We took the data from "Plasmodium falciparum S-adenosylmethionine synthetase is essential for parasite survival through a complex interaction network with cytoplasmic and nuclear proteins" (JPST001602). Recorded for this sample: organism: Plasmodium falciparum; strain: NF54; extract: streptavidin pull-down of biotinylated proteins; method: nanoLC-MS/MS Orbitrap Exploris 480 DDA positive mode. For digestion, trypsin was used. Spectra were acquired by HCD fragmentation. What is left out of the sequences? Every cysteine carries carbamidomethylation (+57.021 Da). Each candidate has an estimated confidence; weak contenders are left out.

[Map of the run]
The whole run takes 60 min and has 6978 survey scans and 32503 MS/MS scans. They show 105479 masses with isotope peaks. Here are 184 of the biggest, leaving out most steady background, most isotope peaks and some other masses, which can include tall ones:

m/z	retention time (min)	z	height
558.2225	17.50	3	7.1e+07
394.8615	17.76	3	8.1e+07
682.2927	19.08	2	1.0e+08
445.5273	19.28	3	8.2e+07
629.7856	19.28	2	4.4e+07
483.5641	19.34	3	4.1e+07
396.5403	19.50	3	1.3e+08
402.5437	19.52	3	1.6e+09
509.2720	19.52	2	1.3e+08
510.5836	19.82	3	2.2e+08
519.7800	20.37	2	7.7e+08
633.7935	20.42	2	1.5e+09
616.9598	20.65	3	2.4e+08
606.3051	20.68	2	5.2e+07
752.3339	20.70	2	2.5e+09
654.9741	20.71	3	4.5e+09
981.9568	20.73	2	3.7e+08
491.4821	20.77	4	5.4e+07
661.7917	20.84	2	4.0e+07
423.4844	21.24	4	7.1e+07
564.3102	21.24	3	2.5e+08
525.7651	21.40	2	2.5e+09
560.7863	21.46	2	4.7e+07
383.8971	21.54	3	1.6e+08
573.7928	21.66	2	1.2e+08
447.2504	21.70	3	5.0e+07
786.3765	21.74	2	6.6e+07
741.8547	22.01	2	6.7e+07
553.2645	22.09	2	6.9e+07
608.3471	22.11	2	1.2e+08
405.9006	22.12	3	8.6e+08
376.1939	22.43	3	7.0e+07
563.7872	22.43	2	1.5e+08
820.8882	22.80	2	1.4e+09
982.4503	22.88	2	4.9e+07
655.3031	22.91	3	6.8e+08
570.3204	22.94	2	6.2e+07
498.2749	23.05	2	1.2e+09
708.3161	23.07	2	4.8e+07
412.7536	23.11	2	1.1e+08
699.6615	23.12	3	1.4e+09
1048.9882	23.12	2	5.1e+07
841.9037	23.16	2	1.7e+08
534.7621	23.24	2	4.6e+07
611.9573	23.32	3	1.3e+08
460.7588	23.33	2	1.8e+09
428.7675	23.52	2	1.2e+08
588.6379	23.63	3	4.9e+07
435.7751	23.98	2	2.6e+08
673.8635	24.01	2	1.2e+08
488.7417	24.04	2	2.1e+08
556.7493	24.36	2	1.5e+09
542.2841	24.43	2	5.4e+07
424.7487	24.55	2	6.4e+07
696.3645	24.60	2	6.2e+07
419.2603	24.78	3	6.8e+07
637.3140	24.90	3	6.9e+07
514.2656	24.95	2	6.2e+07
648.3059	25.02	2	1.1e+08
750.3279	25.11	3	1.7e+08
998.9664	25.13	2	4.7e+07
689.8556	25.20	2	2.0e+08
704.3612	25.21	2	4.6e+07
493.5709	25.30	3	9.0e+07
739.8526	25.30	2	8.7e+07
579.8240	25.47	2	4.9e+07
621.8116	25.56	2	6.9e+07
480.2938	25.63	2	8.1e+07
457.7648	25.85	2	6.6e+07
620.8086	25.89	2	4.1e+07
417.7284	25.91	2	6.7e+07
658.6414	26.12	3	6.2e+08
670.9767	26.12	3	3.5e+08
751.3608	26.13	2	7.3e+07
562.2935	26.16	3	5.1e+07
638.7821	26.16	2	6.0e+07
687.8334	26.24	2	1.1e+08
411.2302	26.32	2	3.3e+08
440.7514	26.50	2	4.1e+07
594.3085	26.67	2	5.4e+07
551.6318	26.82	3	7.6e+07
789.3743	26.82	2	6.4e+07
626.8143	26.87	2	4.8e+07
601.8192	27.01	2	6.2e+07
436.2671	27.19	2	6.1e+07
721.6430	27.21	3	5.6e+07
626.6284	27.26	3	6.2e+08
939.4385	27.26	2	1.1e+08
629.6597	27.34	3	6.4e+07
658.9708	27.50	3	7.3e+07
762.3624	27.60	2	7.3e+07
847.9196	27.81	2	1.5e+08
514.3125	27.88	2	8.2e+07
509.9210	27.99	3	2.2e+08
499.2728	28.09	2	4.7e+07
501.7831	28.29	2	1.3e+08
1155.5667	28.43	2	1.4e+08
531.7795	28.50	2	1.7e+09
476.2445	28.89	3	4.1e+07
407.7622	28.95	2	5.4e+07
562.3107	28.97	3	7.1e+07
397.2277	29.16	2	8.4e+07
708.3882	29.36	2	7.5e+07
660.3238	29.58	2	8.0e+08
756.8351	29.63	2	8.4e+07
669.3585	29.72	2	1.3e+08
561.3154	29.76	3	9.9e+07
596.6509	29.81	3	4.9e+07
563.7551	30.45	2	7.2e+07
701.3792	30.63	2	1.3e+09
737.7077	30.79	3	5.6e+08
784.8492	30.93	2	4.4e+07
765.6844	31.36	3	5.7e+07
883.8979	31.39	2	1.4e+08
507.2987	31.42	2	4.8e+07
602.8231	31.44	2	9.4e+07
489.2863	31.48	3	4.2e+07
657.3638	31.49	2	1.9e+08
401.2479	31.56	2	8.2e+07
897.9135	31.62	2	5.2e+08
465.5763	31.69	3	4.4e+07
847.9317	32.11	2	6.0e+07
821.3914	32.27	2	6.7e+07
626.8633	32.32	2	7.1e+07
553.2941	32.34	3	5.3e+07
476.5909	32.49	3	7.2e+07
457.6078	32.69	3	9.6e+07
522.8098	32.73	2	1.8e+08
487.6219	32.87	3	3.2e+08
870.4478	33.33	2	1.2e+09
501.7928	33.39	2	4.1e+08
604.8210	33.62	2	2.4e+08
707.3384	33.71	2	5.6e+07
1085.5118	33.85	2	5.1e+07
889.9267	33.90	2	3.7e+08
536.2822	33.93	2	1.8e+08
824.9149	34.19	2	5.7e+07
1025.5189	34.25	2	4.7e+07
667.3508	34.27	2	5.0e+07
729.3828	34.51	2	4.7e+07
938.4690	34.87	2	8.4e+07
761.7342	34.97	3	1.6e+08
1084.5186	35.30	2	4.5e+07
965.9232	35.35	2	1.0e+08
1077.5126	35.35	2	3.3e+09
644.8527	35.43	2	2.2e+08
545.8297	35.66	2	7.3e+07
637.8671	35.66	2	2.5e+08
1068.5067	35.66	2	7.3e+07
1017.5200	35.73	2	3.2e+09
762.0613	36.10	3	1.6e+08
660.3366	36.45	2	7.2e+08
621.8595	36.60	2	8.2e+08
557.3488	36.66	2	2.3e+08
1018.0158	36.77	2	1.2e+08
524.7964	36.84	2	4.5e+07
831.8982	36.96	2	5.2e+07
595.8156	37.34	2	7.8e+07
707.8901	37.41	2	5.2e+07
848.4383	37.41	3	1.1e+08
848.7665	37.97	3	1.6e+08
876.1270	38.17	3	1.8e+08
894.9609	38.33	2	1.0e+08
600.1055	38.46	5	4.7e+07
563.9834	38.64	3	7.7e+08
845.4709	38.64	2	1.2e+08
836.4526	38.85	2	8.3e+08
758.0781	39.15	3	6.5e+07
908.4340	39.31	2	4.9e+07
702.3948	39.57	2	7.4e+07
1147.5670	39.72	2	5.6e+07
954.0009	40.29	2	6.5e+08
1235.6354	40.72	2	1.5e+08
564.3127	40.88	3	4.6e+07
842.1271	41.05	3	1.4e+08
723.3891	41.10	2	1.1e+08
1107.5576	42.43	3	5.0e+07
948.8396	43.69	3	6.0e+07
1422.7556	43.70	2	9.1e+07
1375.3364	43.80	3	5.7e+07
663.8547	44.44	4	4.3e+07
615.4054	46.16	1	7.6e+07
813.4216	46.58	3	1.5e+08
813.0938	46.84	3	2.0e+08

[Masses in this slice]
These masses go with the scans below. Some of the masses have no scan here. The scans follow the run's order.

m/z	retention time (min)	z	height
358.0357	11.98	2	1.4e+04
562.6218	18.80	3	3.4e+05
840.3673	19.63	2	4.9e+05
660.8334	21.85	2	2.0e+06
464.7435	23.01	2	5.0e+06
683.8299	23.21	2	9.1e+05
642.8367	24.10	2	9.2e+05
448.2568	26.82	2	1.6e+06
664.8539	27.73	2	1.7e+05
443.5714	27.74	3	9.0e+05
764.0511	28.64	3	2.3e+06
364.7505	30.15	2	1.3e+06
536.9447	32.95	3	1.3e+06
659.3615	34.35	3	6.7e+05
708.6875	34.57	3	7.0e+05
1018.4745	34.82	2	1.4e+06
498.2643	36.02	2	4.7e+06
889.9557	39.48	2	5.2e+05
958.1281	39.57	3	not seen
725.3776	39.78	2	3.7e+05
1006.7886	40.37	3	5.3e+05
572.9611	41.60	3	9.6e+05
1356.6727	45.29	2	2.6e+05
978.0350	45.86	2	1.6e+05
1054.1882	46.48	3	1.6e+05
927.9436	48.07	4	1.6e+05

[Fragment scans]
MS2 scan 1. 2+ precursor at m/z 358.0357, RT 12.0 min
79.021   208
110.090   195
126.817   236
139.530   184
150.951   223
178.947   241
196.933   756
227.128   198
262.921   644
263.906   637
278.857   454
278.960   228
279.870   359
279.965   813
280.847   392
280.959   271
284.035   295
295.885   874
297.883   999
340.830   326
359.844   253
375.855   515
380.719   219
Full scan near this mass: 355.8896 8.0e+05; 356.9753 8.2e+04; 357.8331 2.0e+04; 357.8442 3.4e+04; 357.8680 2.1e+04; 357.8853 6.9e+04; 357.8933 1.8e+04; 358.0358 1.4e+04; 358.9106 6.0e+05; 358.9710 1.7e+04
Sequence: unassigned

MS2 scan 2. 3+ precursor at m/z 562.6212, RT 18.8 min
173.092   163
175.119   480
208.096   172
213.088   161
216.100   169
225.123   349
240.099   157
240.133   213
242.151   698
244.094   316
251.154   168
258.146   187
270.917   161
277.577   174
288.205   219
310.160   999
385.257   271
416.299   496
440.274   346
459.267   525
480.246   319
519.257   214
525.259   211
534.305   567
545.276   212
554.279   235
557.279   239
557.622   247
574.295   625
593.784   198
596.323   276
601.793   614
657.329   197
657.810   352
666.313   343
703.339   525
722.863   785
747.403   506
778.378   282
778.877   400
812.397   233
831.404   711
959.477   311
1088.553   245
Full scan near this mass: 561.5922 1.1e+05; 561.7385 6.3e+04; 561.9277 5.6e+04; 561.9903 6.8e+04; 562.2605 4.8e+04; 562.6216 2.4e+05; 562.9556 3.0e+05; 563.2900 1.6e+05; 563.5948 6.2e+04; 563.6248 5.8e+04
Sequence: LQLENEKQEN(deam)GNLR
Conf.: 98%
Ion assignments:
- 175.119: y1
- 216.100: internal-EN-CO
- 225.123: b2-NH3
- 240.133: internal-EK-H2O
- 242.151: b2
- 244.094: internal-EN
- 258.146: internal-EK
- 288.205: y2
- 459.267: y4
- 480.246: y8^2
- 557.279: y5-NH3
- 574.295: y5
- 601.793: y10^2
- 657.810: y11-NH3^2
- 666.313: y11^2
- 703.339: y6
- 722.863: y12^2
- 778.378: y13-NH3^2
- 778.877: y13-NH3^2 isotope
- 831.404: y7
- 959.477: y8
- 1088.553: y9

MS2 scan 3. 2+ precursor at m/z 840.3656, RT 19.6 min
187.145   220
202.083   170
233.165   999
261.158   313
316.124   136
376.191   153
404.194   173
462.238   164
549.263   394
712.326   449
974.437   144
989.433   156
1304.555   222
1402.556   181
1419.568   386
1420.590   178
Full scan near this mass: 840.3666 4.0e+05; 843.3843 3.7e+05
Sequence: FIDNSNNYYSNSNK
Conf.: 90%
Ion assignments:
- 202.083: internal-NS
- 233.165: a2
- 261.158: b2
- 316.124: internal-NSN
- 376.191: b3
- 462.238: y4
- 549.263: y5
- 712.326: y6
- 989.433: y8
- 1304.555: y11
- 1402.556: b12-NH3
- 1419.568: b12

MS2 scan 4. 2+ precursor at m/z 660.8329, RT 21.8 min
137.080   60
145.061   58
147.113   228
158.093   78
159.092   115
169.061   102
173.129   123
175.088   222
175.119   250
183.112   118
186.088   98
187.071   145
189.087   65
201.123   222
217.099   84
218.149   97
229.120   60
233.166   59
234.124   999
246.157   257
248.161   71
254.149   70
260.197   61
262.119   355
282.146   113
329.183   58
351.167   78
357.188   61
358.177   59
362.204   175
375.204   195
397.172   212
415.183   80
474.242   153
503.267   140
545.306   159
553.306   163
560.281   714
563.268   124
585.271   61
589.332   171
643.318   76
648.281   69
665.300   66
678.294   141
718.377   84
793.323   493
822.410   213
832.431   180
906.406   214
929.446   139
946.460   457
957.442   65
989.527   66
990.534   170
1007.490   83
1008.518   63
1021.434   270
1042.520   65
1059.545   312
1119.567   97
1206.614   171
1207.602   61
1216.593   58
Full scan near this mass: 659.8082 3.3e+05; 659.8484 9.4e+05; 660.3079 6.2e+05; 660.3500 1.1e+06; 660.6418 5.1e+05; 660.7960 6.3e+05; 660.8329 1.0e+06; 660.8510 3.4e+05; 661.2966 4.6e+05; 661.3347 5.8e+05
Sequence: NFINNENINTK
Conf.: 99%
Ion assignments:
- 147.113: y1
- 234.124: a2
- 248.161: y2
- 262.119: b2
- 329.183: internal-INT
- 358.177: b3-NH3
- 362.204: y3
- 375.204: b3
- 589.332: y5
- 718.377: y6
- 946.460: y8
- 1042.520: y9-NH3
- 1059.545: y9
- 1206.614: y10

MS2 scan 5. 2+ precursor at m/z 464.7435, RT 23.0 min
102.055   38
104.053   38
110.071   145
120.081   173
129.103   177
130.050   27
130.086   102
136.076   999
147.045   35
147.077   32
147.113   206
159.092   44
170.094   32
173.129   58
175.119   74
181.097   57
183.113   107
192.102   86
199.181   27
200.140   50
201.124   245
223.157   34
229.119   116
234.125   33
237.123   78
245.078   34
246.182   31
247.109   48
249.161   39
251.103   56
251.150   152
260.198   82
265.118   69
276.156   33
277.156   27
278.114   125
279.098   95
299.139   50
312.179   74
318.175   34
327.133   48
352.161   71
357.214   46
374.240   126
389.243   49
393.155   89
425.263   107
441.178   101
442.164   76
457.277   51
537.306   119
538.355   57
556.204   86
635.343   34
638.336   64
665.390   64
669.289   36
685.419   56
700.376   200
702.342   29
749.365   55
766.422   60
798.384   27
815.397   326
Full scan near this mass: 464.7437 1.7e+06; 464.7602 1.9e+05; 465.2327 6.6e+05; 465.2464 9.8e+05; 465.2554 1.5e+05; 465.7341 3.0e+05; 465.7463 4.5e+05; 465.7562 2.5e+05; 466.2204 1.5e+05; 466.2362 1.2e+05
Sequence: IDYYNIK
Conf.: 99%
Ion assignments:
- 129.103: y1-H2O
- 130.086: y1-NH3
- 136.076: immonium Y
- 147.113: y1
- 201.124: a2
- 229.119: b2
- 251.103: internal-DY-CO
- 260.198: y2
- 278.114: internal-YN
- 279.098: internal-DY
- 299.139: internal-YY-CO
- 327.133: internal-YY
- 357.214: y3-NH3
- 374.240: y3
- 441.178: internal-YYN
- 442.164: internal-DYY
- 537.306: y4
- 556.204: internal-DYYN
- 669.289: b5
- 700.376: y5
- 815.397: y6

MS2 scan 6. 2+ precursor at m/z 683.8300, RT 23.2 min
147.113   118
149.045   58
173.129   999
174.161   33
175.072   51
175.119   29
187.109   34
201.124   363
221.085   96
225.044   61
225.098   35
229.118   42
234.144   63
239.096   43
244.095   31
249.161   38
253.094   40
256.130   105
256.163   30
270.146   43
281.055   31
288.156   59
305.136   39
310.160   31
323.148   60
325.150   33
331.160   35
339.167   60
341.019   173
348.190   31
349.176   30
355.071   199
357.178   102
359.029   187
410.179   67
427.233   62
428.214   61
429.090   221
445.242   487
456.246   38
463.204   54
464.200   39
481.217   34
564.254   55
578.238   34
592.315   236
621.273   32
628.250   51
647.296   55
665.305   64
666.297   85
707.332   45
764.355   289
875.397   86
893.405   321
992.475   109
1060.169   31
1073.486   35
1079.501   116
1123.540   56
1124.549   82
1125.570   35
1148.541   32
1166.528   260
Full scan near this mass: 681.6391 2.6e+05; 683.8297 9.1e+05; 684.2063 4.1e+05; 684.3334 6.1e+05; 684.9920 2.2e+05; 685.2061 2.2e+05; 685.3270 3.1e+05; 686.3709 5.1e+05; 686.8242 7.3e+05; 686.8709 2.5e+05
Sequence: SISSVEGDFPNSK
Conf.: 99%
Ion assignments:
- 147.113: y1
- 173.129: a2
- 175.072: internal-SS
- 187.109: internal-SV
- 201.124: b2
- 229.118: internal-VE
- 234.144: y2
- 270.146: b3-H2O
- 288.156: b3
- 331.160: y3-NH3
- 348.190: y3
- 357.178: b4-H2O
- 427.233: y4-H2O
- 428.214: y4-NH3
- 445.242: y4
- 456.246: b5-H2O
- 592.315: y5
- 707.332: y6
- 764.355: y7
- 875.397: y8-H2O
- 893.405: y8
- 992.475: y9
- 1079.501: y10
- 1148.541: y11-H2O
- 1166.528: y11

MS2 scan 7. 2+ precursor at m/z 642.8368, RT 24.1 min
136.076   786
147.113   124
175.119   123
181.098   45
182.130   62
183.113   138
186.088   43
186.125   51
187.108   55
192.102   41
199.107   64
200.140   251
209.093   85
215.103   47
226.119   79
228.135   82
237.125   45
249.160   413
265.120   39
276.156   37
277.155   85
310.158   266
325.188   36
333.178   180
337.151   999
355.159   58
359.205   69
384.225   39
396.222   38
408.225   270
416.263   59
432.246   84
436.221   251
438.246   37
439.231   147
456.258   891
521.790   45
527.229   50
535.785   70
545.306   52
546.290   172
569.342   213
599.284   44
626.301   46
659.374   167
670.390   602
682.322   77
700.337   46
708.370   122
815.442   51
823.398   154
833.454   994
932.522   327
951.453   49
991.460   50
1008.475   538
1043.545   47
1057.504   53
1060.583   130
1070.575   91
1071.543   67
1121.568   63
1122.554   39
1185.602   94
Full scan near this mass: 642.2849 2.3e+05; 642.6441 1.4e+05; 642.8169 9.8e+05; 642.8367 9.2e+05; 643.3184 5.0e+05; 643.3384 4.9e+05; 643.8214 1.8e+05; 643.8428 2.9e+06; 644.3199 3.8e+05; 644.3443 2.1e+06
Sequence: VDGK(bio)INVGEK
Conf.: 40%
Ion assignments:
- 147.113: y1
- 187.108: a2
- 215.103: b2
- 276.156: y2
- 333.178: y3
- 432.246: y4
- 535.785: y8^2
- 546.290: y5
- 626.301: b4
- 659.374: y6
- 1070.575: y8
- 1185.602: y9

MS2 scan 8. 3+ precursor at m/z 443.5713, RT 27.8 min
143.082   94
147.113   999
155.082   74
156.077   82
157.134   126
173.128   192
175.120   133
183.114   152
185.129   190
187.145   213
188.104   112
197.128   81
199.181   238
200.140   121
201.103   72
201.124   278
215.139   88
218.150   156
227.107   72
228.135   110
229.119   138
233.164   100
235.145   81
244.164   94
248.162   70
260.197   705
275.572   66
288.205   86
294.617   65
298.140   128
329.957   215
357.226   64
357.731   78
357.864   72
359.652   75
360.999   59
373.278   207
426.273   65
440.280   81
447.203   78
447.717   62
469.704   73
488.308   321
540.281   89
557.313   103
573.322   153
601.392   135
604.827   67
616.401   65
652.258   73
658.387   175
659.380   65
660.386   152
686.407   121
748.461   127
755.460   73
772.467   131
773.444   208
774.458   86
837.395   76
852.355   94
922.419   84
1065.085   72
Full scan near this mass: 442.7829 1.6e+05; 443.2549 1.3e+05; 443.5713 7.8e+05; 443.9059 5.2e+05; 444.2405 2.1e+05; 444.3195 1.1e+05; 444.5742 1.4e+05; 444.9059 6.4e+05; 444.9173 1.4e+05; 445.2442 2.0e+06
Sequence: NTNNHFIDIIK
Conf.: 99%
Ion assignments:
- 147.113: y1
- 187.145: y3^2
- 188.104: a2
- 260.197: y2
- 373.278: y3
- 469.704: b8-H2O^2
- 488.308: y4
- 601.392: y5
- 748.461: y6

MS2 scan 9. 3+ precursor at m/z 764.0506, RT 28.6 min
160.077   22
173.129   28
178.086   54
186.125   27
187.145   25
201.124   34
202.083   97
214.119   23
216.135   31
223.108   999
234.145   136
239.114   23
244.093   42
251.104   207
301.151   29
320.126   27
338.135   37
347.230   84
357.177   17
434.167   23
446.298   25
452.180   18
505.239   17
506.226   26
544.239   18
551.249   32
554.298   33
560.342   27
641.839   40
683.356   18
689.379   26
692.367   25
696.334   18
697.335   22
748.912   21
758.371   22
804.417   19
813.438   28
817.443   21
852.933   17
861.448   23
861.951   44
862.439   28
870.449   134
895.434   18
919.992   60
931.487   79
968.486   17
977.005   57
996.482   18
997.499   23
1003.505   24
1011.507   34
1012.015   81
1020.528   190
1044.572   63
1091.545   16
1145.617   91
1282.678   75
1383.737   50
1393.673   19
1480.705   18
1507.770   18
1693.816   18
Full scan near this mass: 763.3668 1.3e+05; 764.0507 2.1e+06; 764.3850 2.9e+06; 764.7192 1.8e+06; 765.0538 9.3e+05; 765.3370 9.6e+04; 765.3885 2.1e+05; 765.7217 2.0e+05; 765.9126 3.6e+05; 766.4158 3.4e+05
Sequence: SYSNVNELTHTINQENVLSK
Conf.: 99%
Ion assignments:
- 173.129: internal-LS-CO
- 186.125: internal-NV-CO
- 201.124: internal-LS
- 202.083: internal-SN
- 214.119: internal-NV
- 216.135: y2-H2O
- 223.108: a2
- 234.145: y2
- 239.114: internal-TH
- 244.093: internal-NE
- 251.104: b2
- 301.151: internal-SNV
- 320.126: b3-H2O
- 338.135: b3
- 347.230: y3
- 357.177: internal-NEL
- 434.167: b4-H2O
- 446.298: y4
- 452.180: b4
- 551.249: b5
- 560.342: y5
- 641.839: y11^2
- 683.356: y12-H2O^2
- 689.379: y6
- 692.367: y12^2
- 748.912: y13^2
- 758.371: prec-NH3^3
- 804.417: y14-H2O^2
- 813.438: y14^2
- 817.443: y7
- 861.448: y15-H2O^2
- 861.951: y15-H2O^2 isotope
- 870.449: y15^2
- 919.992: y16^2
- 931.487: y8
- 968.486: y17-NH3^2
- 977.005: y17^2
- 1012.015: y18-NH3^2
- 1020.528: y18^2
- 1044.572: y9
- 1145.617: y10
- 1282.678: y11
- 1383.737: y12

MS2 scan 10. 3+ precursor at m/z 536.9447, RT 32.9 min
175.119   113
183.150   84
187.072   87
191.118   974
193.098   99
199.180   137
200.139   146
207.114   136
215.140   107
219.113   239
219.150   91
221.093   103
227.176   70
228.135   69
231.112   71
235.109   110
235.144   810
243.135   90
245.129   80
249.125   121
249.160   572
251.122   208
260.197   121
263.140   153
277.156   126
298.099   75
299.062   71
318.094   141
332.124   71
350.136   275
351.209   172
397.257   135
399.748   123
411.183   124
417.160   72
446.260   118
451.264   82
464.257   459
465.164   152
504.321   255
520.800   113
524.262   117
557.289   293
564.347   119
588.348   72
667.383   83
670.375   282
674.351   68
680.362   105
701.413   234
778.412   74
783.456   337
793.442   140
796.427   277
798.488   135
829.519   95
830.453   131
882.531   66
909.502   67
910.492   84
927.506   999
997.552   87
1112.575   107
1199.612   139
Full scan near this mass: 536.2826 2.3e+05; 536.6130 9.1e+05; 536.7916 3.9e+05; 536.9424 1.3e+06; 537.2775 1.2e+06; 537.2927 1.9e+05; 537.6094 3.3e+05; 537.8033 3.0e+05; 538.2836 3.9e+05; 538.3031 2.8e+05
Sequence: YVFSDDVLICHIK
Conf.: 99%
Ion assignments:
- 235.144: a2
- 245.129: b2-H2O
- 260.197: y2
- 263.140: b2
- 318.094: internal-SDD
- 332.124: internal-FSD-H2O
- 350.136: internal-FSD
- 397.257: y3
- 411.183: internal-ICH
- 417.160: internal-SDDV
- 465.164: internal-FSDD
- 557.289: y4
- 670.375: y5
- 783.456: y6
- 882.531: y7
- 997.552: y8
- 1112.575: y9
- 1199.612: y10

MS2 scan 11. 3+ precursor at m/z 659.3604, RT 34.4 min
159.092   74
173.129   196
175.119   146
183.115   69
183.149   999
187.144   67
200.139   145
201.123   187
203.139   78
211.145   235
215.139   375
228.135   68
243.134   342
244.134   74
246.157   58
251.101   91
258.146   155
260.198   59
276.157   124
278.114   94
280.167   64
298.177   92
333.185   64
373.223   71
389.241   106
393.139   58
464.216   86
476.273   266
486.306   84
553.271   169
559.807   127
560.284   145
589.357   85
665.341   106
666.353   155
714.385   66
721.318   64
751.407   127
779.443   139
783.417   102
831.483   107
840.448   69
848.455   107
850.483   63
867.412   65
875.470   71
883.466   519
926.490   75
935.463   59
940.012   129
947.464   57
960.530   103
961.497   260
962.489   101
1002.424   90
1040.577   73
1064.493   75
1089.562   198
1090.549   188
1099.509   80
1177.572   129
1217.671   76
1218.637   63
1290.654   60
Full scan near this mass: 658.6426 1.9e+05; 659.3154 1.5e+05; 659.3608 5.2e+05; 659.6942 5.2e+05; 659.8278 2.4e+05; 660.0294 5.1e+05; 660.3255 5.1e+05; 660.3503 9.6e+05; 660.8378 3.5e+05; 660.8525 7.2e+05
Sequence: PISLNSFKEEELISLEK
Conf.: 99%
Ion assignments:
- 183.149: a2
- 211.145: b2
- 258.146: y2-H2O
- 276.157: y2
- 280.167: b3-H2O
- 298.177: b3
- 389.241: y3
- 476.273: y4
- 589.357: y5
- 783.417: y13^2
- 831.483: y7
- 883.466: y15^2
- 940.012: y16^2
- 960.530: y8
- 1089.562: y9
- 1217.671: y10

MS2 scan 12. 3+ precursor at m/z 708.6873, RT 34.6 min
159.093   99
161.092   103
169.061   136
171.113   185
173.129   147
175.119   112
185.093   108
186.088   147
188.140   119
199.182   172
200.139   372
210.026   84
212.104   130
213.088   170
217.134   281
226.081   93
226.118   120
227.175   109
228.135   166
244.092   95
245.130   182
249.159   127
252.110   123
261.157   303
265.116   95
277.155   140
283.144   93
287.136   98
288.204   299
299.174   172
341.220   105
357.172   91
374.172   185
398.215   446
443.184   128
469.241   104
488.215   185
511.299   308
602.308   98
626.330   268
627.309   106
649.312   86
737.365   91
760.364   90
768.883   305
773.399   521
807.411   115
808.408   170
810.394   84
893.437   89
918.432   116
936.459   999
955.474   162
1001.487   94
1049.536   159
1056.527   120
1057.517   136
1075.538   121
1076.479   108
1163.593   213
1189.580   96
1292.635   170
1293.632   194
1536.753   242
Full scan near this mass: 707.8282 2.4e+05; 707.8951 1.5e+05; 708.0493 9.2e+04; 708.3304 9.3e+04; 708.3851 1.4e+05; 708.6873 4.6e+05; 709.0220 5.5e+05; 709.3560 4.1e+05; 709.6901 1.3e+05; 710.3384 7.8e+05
Sequence: LGQTSTPFENIYFDIHNK
Conf.: 99%
Ion assignments:
- 171.113: b2
- 186.088: internal-GQ
- 200.139: internal-NI-CO
- 217.134: internal-PF-CO
- 226.081: internal-EN-H2O
- 228.135: internal-NI
- 244.092: internal-EN
- 245.130: internal-PF
- 249.159: internal-IY-CO
- 252.110: internal-HN
- 261.157: y2
- 277.155: internal-IY
- 287.136: internal-GQT
- 299.174: b3
- 374.172: internal-PFE
- 398.215: y3
- 469.241: b5-H2O
- 488.215: internal-PFEN
- 511.299: y4
- 626.330: y5
- 760.364: y12-NH3^2
- 768.883: y12^2
- 773.399: y6
- 810.394: y13-H2O^2
- 936.459: y7
- 1049.536: y8
- 1163.593: y9
- 1292.635: y10
- 1293.632: y10 isotope
- 1536.753: y12

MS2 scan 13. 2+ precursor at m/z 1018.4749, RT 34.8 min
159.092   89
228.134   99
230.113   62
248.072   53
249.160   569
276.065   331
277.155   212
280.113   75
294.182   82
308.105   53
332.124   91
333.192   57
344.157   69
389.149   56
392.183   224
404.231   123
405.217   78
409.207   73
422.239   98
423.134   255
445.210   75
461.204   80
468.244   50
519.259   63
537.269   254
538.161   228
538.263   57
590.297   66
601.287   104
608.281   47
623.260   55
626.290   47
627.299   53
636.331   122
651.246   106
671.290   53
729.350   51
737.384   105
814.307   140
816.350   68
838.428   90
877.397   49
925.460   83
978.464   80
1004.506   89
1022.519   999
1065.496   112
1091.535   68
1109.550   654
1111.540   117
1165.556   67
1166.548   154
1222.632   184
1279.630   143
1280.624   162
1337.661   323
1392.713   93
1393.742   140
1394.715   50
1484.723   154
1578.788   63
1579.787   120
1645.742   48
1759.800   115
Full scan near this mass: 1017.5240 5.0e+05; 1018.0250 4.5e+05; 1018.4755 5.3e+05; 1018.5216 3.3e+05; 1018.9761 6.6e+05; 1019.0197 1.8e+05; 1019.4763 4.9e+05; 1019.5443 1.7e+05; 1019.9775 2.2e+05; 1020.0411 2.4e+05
Sequence: YIDCFDLSPSTTVDQFK
Conf.: 99%
Ion assignments:
- 248.072: internal-DC-CO
- 249.160: a2
- 276.065: internal-DC
- 277.155: b2
- 280.113: internal-CF-CO
- 294.182: y2
- 308.105: internal-CF
- 389.149: internal-IDC
- 392.183: b3
- 404.231: y3-H2O
- 405.217: y3-NH3
- 422.239: y3
- 423.134: internal-DCF
- 519.259: y4-H2O
- 537.269: y4
- 538.161: internal-DCFD
- 601.287: internal-PSTTVD
- 636.331: y5
- 737.384: y6
- 814.307: b6
- 838.428: y7
- 925.460: y8
- 1004.506: y9-H2O
- 1022.519: y9
- 1091.535: y10-H2O
- 1109.550: y10
- 1222.632: y11
- 1337.661: y12
- 1484.723: y13
- 1759.800: y15

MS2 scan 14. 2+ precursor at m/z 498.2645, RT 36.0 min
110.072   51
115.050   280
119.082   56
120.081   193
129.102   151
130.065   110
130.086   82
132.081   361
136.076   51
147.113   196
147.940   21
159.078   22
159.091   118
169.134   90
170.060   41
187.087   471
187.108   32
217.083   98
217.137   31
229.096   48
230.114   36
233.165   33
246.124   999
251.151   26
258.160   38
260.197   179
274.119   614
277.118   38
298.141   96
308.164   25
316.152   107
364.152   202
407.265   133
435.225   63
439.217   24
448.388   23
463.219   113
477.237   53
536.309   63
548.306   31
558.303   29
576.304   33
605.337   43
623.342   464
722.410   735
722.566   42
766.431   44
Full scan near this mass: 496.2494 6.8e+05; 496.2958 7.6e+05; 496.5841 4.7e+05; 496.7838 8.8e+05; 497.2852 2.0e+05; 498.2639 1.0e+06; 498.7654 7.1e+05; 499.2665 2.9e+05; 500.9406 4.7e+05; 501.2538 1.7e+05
Sequence: SWVSEFLK
Conf.: 99%
Ion assignments:
- 120.081: immonium F
- 129.102: y1-H2O
- 130.086: y1-NH3
- 147.113: y1
- 159.091: immonium W
- 187.108: internal-VS
- 217.083: internal-SE
- 246.124: a2
- 260.197: y2
- 274.119: b2
- 277.118: internal-EF
- 298.141: internal-VSE-H2O
- 316.152: internal-VSE
- 364.152: internal-SEF
- 407.265: y3
- 463.219: internal-VSEF
- 477.237: internal-SEFL
- 536.309: y4
- 623.342: y5
- 722.410: y6

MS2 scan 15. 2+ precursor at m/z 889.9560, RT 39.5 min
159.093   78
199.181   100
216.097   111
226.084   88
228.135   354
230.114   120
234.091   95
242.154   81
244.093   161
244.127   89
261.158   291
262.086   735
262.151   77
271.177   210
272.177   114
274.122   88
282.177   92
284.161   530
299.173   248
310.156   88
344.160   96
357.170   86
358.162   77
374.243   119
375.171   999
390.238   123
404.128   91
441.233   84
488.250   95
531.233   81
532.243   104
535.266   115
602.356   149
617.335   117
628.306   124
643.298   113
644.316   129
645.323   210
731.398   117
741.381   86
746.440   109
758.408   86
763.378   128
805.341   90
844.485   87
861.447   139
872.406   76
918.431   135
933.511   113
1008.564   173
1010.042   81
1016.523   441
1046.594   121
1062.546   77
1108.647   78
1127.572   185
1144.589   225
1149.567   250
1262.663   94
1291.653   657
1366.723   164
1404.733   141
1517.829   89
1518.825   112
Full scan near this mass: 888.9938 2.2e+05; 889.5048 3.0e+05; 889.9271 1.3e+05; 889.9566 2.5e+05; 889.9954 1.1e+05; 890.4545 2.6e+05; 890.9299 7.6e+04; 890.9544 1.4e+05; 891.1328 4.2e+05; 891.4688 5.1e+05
Sequence: TCLIFQGDIEDIINK
Conf.: 99%
Ion assignments:
- 228.135: internal-IN
- 234.091: a2
- 244.127: y2-NH3
- 261.158: y2
- 262.086: b2
- 274.122: internal-CL
- 358.162: internal-DIE
- 374.243: y3
- 375.171: b3
- 488.250: b4
- 602.356: y5
- 731.398: y6
- 763.378: b6
- 844.485: y7
- 1016.523: y9
- 1127.572: y10-NH3
- 1144.589: y10
- 1291.653: y11
- 1404.733: y12
- 1517.829: y13
- 1518.825: y13 isotope

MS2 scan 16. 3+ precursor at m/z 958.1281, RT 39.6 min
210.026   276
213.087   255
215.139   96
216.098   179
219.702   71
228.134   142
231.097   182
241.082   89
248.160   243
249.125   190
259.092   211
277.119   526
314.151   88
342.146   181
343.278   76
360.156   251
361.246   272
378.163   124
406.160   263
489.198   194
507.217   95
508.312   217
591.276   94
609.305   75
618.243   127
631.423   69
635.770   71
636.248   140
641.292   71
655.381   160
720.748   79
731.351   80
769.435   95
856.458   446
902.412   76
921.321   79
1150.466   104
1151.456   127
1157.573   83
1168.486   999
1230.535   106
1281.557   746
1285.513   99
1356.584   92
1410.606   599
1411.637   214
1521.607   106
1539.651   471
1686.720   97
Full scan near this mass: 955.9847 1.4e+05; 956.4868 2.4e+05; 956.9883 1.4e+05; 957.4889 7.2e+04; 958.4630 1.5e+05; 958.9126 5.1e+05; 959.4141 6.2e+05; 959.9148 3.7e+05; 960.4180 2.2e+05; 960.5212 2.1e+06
Sequence: no reliable match

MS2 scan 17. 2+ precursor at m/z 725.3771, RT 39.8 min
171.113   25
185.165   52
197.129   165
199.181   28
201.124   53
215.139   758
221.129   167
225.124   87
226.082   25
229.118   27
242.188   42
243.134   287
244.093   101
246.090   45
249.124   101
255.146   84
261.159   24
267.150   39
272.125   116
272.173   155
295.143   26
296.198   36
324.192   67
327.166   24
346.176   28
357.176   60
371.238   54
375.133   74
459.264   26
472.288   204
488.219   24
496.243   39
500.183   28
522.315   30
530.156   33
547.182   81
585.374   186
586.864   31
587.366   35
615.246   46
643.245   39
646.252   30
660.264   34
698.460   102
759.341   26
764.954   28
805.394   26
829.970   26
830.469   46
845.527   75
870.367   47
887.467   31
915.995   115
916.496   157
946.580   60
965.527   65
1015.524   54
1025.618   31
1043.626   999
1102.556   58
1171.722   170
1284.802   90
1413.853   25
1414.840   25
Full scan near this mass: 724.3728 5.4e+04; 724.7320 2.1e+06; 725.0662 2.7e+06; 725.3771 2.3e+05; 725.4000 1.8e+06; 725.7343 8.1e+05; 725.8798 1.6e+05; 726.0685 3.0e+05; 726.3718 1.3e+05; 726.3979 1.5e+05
Sequence: TFVSPLSNFYFK
Conf.: 90%
Ion assignments:
- 221.129: a2
- 249.124: b2
- 805.394: y6
- 1015.524: y8
- 1102.556: y9
Looks chimeric with: ELVGDMNELKPTFLITVPR (3+), giving b2 243.134, y2 272.173, y3 371.238, y4 472.288, y5 585.374, y6 698.460, y7 845.527, y9 1043.626, y10 1171.722, y11 1284.802, y12 1413.853

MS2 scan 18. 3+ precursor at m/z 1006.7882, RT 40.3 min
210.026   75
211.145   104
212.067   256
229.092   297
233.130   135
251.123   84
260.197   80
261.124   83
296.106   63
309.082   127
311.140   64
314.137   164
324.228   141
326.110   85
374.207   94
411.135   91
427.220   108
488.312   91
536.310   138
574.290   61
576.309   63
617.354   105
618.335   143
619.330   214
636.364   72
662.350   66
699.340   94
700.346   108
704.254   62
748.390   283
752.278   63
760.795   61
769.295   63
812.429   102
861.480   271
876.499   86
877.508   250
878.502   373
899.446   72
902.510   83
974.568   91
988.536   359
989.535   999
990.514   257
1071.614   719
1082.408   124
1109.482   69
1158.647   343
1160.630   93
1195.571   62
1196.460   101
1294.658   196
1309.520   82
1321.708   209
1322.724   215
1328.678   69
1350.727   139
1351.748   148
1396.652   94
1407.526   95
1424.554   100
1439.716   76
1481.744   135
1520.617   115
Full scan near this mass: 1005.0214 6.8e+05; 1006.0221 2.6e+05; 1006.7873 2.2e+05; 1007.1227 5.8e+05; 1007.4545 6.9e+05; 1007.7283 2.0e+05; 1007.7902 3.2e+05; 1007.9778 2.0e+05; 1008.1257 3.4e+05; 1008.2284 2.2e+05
Sequence: NNNNEDEDHLNDLCYSPLLMEDIIK
Conf.: 99%
Ion assignments:
- 212.067: b2-NH3
- 229.092: b2
- 260.197: y2
- 324.228: internal-PLL
- 326.110: b3-NH3
- 411.135: internal-CYS
- 488.312: y4
- 536.310: y9^2
- 617.354: y5
- 699.340: internal-PLLMED
- 704.254: b12-NH3^2
- 748.390: y6
- 760.795: b13-NH3^2
- 861.480: y7
- 974.568: y8
- 1071.614: y9
- 1158.647: y10
- 1309.520: b11
- 1321.708: y11
- 1407.526: b12-NH3
- 1424.554: b12
- 1481.744: y12
- 1520.617: b13-NH3

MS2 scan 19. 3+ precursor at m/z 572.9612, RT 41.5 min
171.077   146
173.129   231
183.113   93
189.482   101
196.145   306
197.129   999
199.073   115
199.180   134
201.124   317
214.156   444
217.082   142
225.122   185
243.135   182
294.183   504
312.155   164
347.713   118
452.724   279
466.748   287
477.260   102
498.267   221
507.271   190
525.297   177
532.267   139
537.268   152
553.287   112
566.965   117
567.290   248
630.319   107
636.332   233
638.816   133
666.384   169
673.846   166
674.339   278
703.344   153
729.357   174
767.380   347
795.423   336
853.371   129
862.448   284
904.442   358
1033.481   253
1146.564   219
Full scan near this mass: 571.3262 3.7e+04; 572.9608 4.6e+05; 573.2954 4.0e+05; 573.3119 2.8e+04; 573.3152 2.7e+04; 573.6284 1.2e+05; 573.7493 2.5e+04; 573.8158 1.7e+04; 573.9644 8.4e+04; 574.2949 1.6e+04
Sequence: QLESILEHMVNEFK
Conf.: 99%
Ion assignments:
- 173.129: internal-SI-CO
- 183.113: internal-SI-H2O
- 199.073: internal-ES-H2O
- 201.124: internal-SI
- 214.156: a2
- 217.082: internal-ES
- 225.122: b2-NH3
- 243.135: internal-LE
- 294.183: y2
- 452.724: y7^2
- 466.748: b8-H2O^2
- 532.267: b9-H2O^2
- 537.268: y4
- 566.965: prec-H2O^3
- 567.290: prec-NH3^3
- 636.332: y5
- 666.384: b6-H2O
- 673.846: y11^2
- 703.344: b12-H2O^2
- 729.357: y12-H2O^2
- 767.380: y6
- 795.423: b7-H2O
- 904.442: y7
- 1033.481: y8
- 1146.564: y9

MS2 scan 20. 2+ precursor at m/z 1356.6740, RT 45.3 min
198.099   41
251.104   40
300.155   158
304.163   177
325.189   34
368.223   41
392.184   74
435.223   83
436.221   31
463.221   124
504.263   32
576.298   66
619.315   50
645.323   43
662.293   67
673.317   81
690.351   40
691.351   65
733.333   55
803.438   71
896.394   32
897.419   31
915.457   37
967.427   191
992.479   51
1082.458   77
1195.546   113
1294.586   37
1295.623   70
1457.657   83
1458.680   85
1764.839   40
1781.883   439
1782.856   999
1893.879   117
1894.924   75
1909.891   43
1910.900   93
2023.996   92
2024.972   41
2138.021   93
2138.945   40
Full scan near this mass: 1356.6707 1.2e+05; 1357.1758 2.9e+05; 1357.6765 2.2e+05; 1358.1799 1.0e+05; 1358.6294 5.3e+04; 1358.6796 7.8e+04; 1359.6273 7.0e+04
Sequence: AIDYLNLQPNLYVIDAYAGWDER
Conf.: 99%
Ion assignments:
- 300.155: b3
- 304.163: y2
- 325.189: internal-PNL
- 392.184: internal-IDY
- 435.223: a4
- 463.221: b4
- 576.298: b5
- 662.293: y5
- 673.317: b6-NH3
- 690.351: b6
- 733.333: y6
- 803.438: b7
- 896.394: y7
- 967.427: y8
- 1082.458: y9
- 1195.546: y10
- 1294.586: y11
- 1457.657: y12
- 1764.839: y15-NH3
- 1781.883: y15
- 1909.891: y16
- 1910.900: y16 isotope

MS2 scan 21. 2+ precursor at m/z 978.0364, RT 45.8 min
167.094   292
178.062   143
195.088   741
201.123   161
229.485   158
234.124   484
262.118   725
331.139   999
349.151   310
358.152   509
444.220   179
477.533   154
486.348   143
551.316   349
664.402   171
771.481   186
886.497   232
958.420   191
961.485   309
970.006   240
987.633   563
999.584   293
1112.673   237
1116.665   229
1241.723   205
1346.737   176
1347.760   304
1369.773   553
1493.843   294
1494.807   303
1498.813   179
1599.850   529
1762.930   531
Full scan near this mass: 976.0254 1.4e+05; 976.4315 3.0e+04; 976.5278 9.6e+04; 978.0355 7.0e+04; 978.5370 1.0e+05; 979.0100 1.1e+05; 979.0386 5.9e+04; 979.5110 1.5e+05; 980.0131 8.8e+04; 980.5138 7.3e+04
Sequence: NFSIFTEEPLLLYQIK
Conf.: 99%
Ion assignments:
- 201.123: internal-SI
- 234.124: a2
- 262.118: b2
- 331.139: b3-H2O
- 349.151: b3
- 444.220: b4-H2O
- 551.316: y4
- 664.402: y5
- 987.633: y8
- 1116.665: y9
- 1346.737: y11
- 1493.843: y12

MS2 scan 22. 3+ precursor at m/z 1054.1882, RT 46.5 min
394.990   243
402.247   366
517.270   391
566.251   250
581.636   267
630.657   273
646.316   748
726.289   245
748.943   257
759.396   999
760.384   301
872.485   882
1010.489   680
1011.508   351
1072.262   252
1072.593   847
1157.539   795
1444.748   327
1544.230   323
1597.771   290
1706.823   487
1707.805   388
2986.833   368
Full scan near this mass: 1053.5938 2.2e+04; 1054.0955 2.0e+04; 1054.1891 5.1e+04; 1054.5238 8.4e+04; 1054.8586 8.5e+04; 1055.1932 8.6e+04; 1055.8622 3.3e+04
Sequence: DVDKEFYLFPTVFDENESLLLEDNIR
Conf.: 90%
Ion assignments:
- 402.247: y3
- 517.270: y4
- 646.316: y5
- 759.396: y6
- 872.485: y7
- 1010.489: b8
- 1072.593: y9
- 1157.539: b9
- 1444.748: y12
- 1706.823: y14

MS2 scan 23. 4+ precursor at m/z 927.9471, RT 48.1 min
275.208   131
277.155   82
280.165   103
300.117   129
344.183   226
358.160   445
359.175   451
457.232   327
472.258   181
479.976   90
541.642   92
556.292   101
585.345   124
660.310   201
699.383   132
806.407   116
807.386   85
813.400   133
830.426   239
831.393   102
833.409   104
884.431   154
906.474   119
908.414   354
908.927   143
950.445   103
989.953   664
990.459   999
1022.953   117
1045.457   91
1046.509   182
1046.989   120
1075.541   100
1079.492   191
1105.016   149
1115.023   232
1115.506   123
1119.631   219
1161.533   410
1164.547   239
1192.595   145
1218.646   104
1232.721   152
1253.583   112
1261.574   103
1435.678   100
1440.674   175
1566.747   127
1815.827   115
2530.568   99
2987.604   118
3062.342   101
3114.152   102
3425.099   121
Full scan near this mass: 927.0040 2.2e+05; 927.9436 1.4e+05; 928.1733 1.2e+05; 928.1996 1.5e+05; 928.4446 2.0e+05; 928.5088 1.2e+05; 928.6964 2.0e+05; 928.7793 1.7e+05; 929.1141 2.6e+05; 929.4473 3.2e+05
Sequence: MNLILNMIDESIDDLPDSIMNEEEKCEEIKK
Conf.: 90%
Ion assignments:
- 275.208: y2
- 300.117: internal-PDS
- 358.160: internal-IDE
- 359.175: b3
- 457.232: internal-IDDL
- 472.258: b4
- 585.345: b5
- 660.310: y16^3
- 699.383: b6
- 806.407: y6
- 813.400: b7-NH3
- 830.426: b7
- 831.393: y13-H2O^2
- 989.953: y16^2
- 990.459: y16^2 isotope
- 1046.509: y17^2
- 1161.533: y19^2
- 1192.595: y9
- 1261.574: y21^2
- 1435.678: y11

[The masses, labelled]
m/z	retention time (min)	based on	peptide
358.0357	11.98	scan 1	no label
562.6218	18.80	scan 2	LQLENEKQEN(deam)GNLR
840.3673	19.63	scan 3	FIDNSNNYYSNSNK
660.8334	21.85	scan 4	NFINNENINTK
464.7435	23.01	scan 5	IDYYNIK
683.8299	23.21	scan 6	SISSVEGDFPNSK
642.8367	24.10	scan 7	VDGK(bio)INVGEK (only a guess)
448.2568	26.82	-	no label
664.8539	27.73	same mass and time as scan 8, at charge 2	NTNNHFIDIIK
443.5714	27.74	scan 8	NTNNHFIDIIK
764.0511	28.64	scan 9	SYSNVNELTHTINQENVLSK
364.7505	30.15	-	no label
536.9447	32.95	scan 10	YVFSDDVLICHIK
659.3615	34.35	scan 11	PISLNSFKEEELISLEK
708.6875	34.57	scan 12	LGQTSTPFENIYFDIHNK
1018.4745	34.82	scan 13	YIDCFDLSPSTTVDQFK
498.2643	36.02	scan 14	SWVSEFLK
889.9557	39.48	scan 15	TCLIFQGDIEDIINK
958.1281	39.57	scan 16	no label
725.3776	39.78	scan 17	TFVSPLSNFYFK
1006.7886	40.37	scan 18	NNNNEDEDHLNDLCYSPLLMEDIIK
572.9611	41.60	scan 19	QLESILEHMVNEFK
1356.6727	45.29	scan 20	AIDYLNLQPNLYVIDAYAGWDER
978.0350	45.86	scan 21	NFSIFTEEPLLLYQIK
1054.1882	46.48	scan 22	DVDKEFYLFPTVFDENESLLLEDNIR
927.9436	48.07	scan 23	MNLILNMIDESIDDLPDSIMNEEEKCEEIKK